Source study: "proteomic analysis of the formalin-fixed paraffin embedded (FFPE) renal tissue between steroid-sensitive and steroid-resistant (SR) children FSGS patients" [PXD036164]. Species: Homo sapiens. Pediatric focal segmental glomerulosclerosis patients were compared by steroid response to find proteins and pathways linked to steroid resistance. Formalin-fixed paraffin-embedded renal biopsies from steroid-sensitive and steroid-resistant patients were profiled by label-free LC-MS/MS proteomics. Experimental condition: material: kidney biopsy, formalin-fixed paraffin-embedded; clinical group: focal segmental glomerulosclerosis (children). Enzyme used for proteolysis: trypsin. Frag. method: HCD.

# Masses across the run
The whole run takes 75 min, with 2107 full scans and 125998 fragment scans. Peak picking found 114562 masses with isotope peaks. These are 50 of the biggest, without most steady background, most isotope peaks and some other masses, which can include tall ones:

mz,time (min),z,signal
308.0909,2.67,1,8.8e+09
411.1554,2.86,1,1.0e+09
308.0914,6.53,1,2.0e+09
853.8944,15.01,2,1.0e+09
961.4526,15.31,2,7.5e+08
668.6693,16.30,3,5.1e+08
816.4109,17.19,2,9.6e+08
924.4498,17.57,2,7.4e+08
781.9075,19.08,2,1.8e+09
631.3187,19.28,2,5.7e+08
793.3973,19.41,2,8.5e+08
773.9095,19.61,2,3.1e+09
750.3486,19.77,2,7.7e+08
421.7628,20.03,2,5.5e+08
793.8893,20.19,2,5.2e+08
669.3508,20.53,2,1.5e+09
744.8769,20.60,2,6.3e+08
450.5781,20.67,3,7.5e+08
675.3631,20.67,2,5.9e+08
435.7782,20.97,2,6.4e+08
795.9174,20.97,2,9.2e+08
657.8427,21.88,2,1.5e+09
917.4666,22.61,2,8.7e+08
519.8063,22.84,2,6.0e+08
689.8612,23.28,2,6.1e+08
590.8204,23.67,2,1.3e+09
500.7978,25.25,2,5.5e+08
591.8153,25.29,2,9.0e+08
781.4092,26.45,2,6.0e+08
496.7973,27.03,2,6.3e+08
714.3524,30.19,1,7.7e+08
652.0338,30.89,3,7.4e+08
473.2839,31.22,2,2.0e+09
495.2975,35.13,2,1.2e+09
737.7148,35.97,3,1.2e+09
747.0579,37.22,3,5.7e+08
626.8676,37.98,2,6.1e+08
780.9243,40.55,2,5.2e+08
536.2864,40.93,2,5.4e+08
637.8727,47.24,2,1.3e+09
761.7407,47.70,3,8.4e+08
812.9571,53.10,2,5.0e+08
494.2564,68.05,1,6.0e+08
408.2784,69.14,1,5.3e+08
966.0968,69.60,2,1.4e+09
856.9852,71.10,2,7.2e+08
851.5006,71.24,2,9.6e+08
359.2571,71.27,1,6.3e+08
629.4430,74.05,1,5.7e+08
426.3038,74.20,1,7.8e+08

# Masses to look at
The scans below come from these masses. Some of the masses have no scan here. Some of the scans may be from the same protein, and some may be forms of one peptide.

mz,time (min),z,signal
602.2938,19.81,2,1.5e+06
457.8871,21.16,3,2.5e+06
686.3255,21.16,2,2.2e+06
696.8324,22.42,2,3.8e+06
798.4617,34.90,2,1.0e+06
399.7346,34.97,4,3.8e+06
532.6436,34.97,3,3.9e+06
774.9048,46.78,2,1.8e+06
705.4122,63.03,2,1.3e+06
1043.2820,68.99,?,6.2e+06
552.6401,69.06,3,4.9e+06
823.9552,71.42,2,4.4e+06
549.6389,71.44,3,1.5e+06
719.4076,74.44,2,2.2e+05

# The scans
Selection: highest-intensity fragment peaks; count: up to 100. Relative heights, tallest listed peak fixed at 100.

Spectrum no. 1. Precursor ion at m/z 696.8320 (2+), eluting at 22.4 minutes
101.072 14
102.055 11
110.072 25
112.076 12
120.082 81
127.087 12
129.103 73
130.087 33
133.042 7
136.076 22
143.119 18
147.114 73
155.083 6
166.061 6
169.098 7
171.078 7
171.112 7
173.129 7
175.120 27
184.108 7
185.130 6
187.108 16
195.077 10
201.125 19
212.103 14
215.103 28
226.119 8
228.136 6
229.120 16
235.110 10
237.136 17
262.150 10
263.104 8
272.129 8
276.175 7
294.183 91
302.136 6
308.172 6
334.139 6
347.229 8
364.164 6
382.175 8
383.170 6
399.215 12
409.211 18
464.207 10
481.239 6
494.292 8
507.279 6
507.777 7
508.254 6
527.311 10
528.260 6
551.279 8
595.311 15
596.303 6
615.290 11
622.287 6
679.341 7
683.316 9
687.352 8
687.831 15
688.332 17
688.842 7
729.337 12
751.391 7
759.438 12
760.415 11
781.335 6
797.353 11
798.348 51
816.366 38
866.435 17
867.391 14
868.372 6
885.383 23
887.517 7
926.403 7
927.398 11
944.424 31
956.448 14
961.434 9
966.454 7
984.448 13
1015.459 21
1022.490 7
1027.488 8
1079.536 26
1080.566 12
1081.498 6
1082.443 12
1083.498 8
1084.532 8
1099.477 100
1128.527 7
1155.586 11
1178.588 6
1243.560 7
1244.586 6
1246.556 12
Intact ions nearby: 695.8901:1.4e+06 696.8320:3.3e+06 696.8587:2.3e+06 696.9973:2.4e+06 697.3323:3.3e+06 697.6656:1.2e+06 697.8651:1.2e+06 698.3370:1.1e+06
Sequences that fit:
1. RDFTYDSVDFK (0.99)
Assigned peaks: 120.082 [immonium F] | 129.103 [y1-H2O] | 130.087 [y1-NH3] | 136.076 [immonium Y] | 147.114 [y1] | 294.183 [y2] | 302.136 [int DSV] | 409.211 [y3] | 595.311 [y5] | 683.316 [b5] | 687.831 [parent-H2O^2] | 688.332 [parent-H2O^2 iso1] | 798.348 [b6] | 885.383 [b7] | 956.448 [y8-H2O] | 984.448 [b8] | 1082.443 [b9-NH3] | 1099.477 [b9] | 1246.556 [b10]

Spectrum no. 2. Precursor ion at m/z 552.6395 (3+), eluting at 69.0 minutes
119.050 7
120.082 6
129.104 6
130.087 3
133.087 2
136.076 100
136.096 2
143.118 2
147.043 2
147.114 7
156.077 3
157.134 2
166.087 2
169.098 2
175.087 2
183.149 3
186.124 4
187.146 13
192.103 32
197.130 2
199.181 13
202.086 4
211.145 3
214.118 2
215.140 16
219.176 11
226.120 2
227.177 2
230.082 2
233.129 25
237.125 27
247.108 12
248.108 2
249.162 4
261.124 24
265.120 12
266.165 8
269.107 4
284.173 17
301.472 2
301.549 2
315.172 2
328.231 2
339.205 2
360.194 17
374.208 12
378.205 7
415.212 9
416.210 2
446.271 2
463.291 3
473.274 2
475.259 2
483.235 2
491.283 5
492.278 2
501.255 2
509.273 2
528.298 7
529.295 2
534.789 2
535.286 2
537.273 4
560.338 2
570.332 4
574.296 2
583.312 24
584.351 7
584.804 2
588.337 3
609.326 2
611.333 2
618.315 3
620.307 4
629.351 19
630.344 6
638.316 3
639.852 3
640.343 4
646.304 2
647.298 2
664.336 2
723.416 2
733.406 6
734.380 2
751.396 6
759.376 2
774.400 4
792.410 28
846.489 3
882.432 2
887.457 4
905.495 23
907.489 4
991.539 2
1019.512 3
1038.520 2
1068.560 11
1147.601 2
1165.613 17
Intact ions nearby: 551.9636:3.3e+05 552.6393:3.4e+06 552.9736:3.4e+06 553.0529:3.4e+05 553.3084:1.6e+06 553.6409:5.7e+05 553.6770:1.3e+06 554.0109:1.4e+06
Sequences that fit:
1. YTLLPYLYTLMHK (0.99)
Assigned peaks: 129.104 [y1-H2O] | 130.087 [y1-NH3] | 136.076 [immonium Y] | 147.114 [y1] | 183.149 [int LP-CO] | 187.146 [int TL-CO] | 197.130 [int TL-H2O] | 199.181 [int LL-CO] | 211.145 [int LP] | 215.140 [int TL] | 227.177 [int LL] | 233.129 [int PY-CO] | 237.125 [a2] | 247.108 [b2-H2O] | 261.124 [int PY] | 265.120 [b2] | 269.107 [int MH] | 284.173 [y2] | 315.172 [y5^2] | 360.194 [b3-H2O] | 374.208 [int LPY] | 378.205 [b3] | 415.212 [y3] | 463.291 [a4] | 473.274 [b4-H2O] | 491.283 [b4] | 528.298 [y4] | 534.789 [y8^2] | 535.286 [y8^2 iso1] | 537.273 [int PYLY] | 570.332 [b5-H2O] | 574.296 [y9-H2O^2] | 583.312 [y9^2] | 588.337 [b5] | 611.333 [y5-H2O] | 629.351 [y5] | 638.316 [int PYLYT] | 639.852 [y10^2] | 723.416 [a6] | 733.406 [b6-H2O] | 751.396 [b6] | 774.400 [y6-H2O] | 792.410 [y6] | 846.489 [b7-H2O] | 905.495 [y7] | 1068.560 [y8] | 1147.601 [y9-H2O] | 1165.613 [y9]

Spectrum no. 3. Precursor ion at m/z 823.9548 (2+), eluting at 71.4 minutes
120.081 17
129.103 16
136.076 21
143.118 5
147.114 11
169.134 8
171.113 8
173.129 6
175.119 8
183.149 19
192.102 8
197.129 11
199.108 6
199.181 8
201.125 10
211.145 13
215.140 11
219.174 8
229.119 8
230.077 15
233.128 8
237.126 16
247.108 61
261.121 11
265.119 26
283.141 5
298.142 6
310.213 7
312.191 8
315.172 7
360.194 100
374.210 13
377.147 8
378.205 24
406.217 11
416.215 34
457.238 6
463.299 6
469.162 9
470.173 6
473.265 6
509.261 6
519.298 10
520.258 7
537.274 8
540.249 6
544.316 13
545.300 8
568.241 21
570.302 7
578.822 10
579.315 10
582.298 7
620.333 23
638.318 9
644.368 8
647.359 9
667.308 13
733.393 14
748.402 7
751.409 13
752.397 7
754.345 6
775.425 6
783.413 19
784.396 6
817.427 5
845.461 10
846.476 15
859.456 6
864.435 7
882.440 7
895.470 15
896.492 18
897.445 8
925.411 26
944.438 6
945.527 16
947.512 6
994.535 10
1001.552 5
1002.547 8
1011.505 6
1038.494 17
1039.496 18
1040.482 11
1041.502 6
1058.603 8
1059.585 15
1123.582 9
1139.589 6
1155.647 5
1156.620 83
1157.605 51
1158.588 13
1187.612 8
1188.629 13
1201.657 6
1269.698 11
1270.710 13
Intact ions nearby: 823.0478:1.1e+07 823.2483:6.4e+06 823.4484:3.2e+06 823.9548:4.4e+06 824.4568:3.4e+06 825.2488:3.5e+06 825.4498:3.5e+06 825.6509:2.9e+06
Sequences that fit:
1. YTLLPYLYTLMQK (0.99)
Assigned peaks: 129.103 [y1-H2O] | 136.076 [immonium Y] | 147.114 [y1] | 237.126 [a2] | 247.108 [b2-H2O] | 265.119 [b2] | 360.194 [b3-H2O] | 374.210 [int LPY] | 378.205 [b3] | 406.217 [y3] | 519.298 [y4] | 537.274 [int PYLY] | 570.302 [y9-NH3^2] | 638.318 [int PYLYT] | 733.393 [b6-H2O] | 751.409 [b6] | 783.413 [y6] | 846.476 [b7-H2O] | 896.492 [y7] | 1139.589 [y9-NH3] | 1156.620 [y9] | 1269.698 [y10] | 1270.710 [y10 iso1]

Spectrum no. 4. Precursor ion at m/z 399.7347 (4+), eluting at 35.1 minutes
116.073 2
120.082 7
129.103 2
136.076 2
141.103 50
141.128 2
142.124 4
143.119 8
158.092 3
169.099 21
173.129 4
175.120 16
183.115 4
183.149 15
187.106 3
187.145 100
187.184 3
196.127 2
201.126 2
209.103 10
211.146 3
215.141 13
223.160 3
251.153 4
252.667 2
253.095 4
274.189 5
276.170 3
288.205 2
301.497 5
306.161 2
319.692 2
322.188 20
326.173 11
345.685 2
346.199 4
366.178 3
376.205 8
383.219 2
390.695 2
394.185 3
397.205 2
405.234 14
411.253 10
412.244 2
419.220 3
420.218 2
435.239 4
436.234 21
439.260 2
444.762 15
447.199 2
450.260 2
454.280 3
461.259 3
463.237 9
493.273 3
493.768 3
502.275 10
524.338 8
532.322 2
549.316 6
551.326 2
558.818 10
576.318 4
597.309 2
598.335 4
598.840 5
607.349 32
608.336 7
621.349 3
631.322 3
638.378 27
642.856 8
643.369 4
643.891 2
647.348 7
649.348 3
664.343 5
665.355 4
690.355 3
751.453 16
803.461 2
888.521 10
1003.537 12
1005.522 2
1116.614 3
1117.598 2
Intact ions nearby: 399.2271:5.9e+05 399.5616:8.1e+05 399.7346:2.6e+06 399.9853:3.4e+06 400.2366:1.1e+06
Sequences that fit:
1. TLPAPLDHINLHVR (0.99)
Assigned peaks: 141.103 [int PA-CO] | 158.092 [y1-NH3] | 169.099 [int PA] | 175.120 [y1] | 183.149 [int LP-CO] | 187.145 [a2] | 211.146 [int LP] | 215.141 [b2] | 251.153 [y6^3] | 253.095 [int DH] | 274.189 [y2] | 319.692 [y5^2] | 326.173 [int PLD] | 346.199 [y12^4] | 366.178 [int LDH] | 405.234 [y10^3] | 411.253 [y3] | 444.762 [y7^2] | 461.259 [y12^3] | 493.273 [y8-H2O^2] | 493.768 [y8-NH3^2] | 502.275 [y8^2] | 524.338 [y4] | 558.818 [y9^2] | 576.318 [int PLDHI] | 598.335 [y10-H2O^2] | 598.840 [y10-NH3^2] | 607.349 [y10^2] | 621.349 [y5-NH3] | 631.322 [int PAPLDH] | 638.378 [y5] | 642.856 [y11^2] | 690.355 [int PLDHIN] | 751.453 [y6] | 888.521 [y7] | 1003.537 [y8] | 1116.614 [y9]
Further peaks fit a co-eluting peptide: AHLPLDINFR, charge 3, m/z 399.23; its peaks: 209.103 [b2] | 322.188 [b3] | 436.234 [y3] | 549.316 [y4] | 664.343 [y5]

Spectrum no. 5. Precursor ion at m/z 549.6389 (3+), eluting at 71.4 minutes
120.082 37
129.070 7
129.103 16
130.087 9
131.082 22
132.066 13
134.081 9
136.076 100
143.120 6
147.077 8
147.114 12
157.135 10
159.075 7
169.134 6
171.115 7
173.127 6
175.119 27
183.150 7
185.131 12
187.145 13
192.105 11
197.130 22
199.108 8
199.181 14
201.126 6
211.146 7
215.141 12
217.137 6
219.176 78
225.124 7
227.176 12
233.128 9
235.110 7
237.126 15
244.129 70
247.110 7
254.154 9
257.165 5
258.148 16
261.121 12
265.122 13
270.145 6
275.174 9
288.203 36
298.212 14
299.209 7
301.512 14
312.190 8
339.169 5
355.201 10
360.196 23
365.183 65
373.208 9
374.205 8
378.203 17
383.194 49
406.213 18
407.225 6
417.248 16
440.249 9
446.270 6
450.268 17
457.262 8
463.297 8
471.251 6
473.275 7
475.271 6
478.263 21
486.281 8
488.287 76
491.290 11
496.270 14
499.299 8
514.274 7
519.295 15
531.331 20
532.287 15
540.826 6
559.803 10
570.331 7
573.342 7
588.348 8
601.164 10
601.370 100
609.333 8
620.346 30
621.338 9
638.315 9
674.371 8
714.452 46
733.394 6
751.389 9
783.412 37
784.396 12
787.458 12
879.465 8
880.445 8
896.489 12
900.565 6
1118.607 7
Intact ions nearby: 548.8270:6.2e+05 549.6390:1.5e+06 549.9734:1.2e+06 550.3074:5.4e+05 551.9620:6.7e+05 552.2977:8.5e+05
Same neutral mass as scan 3, at another charge and at about the same time. Recurring here: scan 3's b2, b3, y1, y3, y4, y6 and y7.
Sequences that fit:
1. YTLLPYLYTLMQK (0.99)
Assigned peaks: 129.103 [y1-H2O] | 130.087 [y1-NH3] | 136.076 [immonium Y] | 147.114 [y1] | 237.126 [a2] | 247.110 [b2-H2O] | 257.165 [y2-H2O] | 258.148 [y2-NH3] | 265.122 [b2] | 275.174 [y2] | 360.196 [b3-H2O] | 378.203 [b3] | 406.213 [y3] | 463.297 [a4] | 473.275 [b4-H2O] | 491.290 [b4] | 519.295 [y4] | 570.331 [b5-H2O] | 588.348 [b5] | 620.346 [y5] | 733.394 [b6-H2O] | 751.389 [b6] | 783.412 [y6] | 879.465 [y7-NH3] | 896.489 [y7]

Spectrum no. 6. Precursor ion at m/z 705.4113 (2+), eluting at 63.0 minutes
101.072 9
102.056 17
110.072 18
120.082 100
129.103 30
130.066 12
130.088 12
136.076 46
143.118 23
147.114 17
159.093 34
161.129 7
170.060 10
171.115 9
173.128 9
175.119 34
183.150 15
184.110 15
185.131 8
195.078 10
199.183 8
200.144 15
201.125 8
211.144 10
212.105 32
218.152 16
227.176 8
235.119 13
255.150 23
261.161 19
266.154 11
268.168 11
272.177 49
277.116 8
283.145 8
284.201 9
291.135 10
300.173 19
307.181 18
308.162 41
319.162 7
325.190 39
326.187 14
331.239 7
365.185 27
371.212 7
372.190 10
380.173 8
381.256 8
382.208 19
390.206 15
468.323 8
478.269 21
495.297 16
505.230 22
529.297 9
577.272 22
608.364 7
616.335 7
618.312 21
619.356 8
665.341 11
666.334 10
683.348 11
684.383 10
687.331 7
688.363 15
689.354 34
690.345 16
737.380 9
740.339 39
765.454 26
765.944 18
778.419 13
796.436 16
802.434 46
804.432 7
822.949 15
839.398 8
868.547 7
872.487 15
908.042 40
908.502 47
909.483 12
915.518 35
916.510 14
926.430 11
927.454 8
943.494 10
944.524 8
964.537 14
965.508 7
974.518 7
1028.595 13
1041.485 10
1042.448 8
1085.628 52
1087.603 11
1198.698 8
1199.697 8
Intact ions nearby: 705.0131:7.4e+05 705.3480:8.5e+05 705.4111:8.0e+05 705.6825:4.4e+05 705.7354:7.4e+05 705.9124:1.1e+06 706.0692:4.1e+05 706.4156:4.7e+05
Sequences that fit:
1. NPLGLIIALDENK (0.99)
Assigned peaks: 102.056 [immonium E] | 129.103 [y1-H2O] | 130.088 [y1-NH3] | 147.114 [y1] | 184.110 [a2] | 195.078 [b2-NH3] | 212.105 [b2] | 261.161 [y2] | 268.168 [int PLG] | 284.201 [int LGL] | 307.181 [b3-H2O] | 308.162 [b3-NH3] | 325.190 [b3] | 365.185 [b4-NH3] | 372.190 [y3-H2O] | 382.208 [b4] | 390.206 [y3] | 478.269 [b5-NH3] | 495.297 [b5] | 505.230 [y4] | 618.312 [y5] | 689.354 [y6] | 802.434 [y7] | 915.518 [y8] | 1028.595 [y9] | 1085.628 [y10] | 1198.698 [y11] | 1199.697 [y11 iso1]

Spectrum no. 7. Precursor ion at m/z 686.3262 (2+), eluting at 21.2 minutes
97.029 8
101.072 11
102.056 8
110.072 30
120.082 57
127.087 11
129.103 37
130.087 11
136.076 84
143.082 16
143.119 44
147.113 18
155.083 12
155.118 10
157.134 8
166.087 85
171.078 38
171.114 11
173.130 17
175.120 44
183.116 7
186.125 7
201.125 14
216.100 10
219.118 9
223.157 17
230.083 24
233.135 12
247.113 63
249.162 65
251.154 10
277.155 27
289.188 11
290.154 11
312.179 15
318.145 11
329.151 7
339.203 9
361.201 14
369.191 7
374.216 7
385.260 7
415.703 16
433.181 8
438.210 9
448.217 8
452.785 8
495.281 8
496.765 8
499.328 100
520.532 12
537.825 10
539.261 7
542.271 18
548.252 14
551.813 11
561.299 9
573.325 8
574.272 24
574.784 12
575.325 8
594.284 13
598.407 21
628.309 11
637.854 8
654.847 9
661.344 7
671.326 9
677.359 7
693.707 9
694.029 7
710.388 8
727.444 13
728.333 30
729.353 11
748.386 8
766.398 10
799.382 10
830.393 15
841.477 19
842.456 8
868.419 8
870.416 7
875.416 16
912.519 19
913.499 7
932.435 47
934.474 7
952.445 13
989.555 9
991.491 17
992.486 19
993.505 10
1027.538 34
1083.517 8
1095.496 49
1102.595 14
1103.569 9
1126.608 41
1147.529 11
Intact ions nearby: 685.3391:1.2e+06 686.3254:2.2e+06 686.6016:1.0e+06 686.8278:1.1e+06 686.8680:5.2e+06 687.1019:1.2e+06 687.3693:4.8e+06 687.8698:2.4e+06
Sequences that fit:
1. YLYGFGETEHR (0.99)
Assigned peaks: 102.056 [immonium E] | 110.072 [immonium H] | 120.082 [immonium F] | 136.076 [immonium Y] | 175.120 [y1] | 249.162 [a2] | 277.155 [b2] | 312.179 [y2] | 438.210 [y7^2] | 542.271 [y4] | 548.252 [y9^2] | 671.326 [y5] | 728.333 [y6] | 830.393 [b7] | 875.416 [y7] | 932.435 [y8] | 1095.496 [y9]

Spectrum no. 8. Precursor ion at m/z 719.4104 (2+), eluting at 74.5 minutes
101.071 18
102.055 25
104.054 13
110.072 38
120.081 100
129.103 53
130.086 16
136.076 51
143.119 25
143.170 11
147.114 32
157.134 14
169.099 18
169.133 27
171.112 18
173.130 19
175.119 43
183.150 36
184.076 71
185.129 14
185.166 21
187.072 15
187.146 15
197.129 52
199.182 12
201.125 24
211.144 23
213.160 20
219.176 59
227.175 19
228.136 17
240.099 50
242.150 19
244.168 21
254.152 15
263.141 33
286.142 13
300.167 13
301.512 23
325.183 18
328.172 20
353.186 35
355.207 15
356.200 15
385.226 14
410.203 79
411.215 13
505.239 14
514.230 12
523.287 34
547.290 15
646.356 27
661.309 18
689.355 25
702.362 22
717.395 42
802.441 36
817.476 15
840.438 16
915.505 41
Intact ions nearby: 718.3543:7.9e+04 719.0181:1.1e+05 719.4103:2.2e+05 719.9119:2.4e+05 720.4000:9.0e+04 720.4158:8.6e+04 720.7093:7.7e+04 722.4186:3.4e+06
Compared with scan 6, this peptide measures about 28.00 Da heavier. Shared peaks include scan 6's y1, y6, y7 and y8. Shifted by that mass: scan 6's b2 to 240.099, b3 to 353.186, b4 to 410.203, b5 to 523.287.
Sequences that fit:
1. [+27.9949]-NPLGLIIALDENK (0.90)
Assigned peaks: 102.055 [immonium E] | 129.103 [y1-H2O] | 130.086 [y1-NH3] | 147.114 [y1] | 240.099 [b2] | 325.183 [a3] | 353.186 [b3] | 410.203 [b4] | 523.287 [b5] | 689.355 [y6] | 802.441 [y7] | 915.505 [y8]

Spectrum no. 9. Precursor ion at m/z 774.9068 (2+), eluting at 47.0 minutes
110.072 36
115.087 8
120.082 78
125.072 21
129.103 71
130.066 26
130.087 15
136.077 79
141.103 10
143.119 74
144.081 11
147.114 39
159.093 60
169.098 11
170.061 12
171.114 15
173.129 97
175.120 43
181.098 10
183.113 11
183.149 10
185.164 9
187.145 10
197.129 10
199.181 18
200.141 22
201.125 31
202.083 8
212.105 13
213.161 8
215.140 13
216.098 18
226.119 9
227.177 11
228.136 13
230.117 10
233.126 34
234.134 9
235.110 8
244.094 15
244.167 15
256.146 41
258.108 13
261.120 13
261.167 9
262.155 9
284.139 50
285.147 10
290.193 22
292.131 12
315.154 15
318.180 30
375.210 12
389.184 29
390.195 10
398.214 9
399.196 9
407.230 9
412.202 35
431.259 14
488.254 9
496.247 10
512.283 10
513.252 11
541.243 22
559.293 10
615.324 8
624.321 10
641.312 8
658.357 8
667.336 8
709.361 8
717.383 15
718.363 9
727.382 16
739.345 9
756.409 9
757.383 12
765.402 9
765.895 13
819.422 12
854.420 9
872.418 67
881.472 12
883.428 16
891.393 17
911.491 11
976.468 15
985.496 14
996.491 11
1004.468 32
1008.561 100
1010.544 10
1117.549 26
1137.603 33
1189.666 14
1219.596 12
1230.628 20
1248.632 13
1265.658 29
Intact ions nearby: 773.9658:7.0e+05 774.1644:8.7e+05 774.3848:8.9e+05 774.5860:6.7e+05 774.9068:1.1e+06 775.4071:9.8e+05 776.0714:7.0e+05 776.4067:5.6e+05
Sequences that fit:
1. PWQEPALNTHLSR (0.99)
Assigned peaks: 110.072 [immonium H] | 159.093 [immonium W] | 175.120 [y1] | 256.146 [a2] | 262.155 [y2] | 284.139 [b2] | 412.202 [b3] | 541.243 [b4] | 624.321 [y11-H2O^2] | 709.361 [y6-H2O] | 727.382 [y6] | 765.895 [parent-H2O^2] | 911.491 [y8] | 1008.561 [y9] | 1137.603 [y10] | 1248.632 [y11-NH3] | 1265.658 [y11]

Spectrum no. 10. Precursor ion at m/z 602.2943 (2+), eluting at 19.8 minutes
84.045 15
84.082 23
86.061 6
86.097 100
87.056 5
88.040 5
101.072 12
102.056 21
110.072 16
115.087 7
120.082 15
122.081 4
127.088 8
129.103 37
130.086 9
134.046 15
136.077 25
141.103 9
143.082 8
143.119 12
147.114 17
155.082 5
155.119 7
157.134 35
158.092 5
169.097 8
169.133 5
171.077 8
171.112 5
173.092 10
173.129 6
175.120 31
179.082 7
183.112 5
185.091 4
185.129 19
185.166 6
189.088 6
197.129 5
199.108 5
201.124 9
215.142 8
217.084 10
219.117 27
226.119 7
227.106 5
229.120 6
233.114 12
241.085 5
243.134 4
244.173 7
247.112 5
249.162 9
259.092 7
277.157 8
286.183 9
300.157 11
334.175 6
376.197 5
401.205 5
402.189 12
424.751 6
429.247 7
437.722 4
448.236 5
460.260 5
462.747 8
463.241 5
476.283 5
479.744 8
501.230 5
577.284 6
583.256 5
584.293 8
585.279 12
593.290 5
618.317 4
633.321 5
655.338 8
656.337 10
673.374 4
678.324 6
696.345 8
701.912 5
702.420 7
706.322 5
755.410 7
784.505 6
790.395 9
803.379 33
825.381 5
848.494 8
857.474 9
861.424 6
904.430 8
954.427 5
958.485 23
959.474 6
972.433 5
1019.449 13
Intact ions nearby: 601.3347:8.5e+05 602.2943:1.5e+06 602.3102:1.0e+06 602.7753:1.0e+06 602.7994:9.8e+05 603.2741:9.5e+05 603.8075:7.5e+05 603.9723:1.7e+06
Sequences that fit:
1. ALDTPEELC[+57.0215]R (0.99)
Assigned peaks: 84.045 [immonium E-H2O] | 86.097 [immonium L/I] | 88.040 [immonium D] | 102.056 [immonium E] | 157.134 [a2] | 158.092 [y1-NH3] | 175.120 [y1] | 185.129 [b2] | 300.157 [b3] | 401.205 [b4] | 402.189 [y6^2] | 448.236 [y3] | 501.230 [y8-H2O^2] | 577.284 [y4] | 593.290 [parent-H2O^2] | 706.322 [y5] | 803.379 [y6] | 904.430 [y7] | 1019.449 [y8]

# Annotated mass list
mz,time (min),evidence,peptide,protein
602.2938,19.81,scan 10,ALDTPEELC[+57.0215]R,MGAM
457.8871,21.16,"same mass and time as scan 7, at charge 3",YLYGFGETEHR,MGAM
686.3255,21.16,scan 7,YLYGFGETEHR,MGAM
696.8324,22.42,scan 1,RDFTYDSVDFK,MGAM
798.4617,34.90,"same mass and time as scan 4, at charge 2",TLPAPLDHINLHVR,MGAM
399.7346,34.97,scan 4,TLPAPLDHINLHVR,MGAM
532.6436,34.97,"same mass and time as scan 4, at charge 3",TLPAPLDHINLHVR,MGAM
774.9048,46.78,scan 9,PWQEPALNTHLSR,MGAM
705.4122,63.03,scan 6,NPLGLIIALDENK,MGAM
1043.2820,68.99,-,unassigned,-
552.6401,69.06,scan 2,YTLLPYLYTLMHK,MGAM (or a close relative)
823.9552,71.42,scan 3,YTLLPYLYTLMQK,MGAM
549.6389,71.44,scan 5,YTLLPYLYTLMQK,MGAM
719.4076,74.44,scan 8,[+27.9949]-NPLGLIIALDENK,MGAM

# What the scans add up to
- Scans 1, 2, 3, 4, 5, 6, 7, 8, 9 and 10: 8 peptides of Maltase-glucoamylase (MGAM, O43451). These scans cover residues 421-431, 662-671, 836-848, 1130-1140, 1613-1625, 1699-1712, 1718-1730 and 2509-2521 of its 2753 residues. 1 of the peptides could also come from a close relative.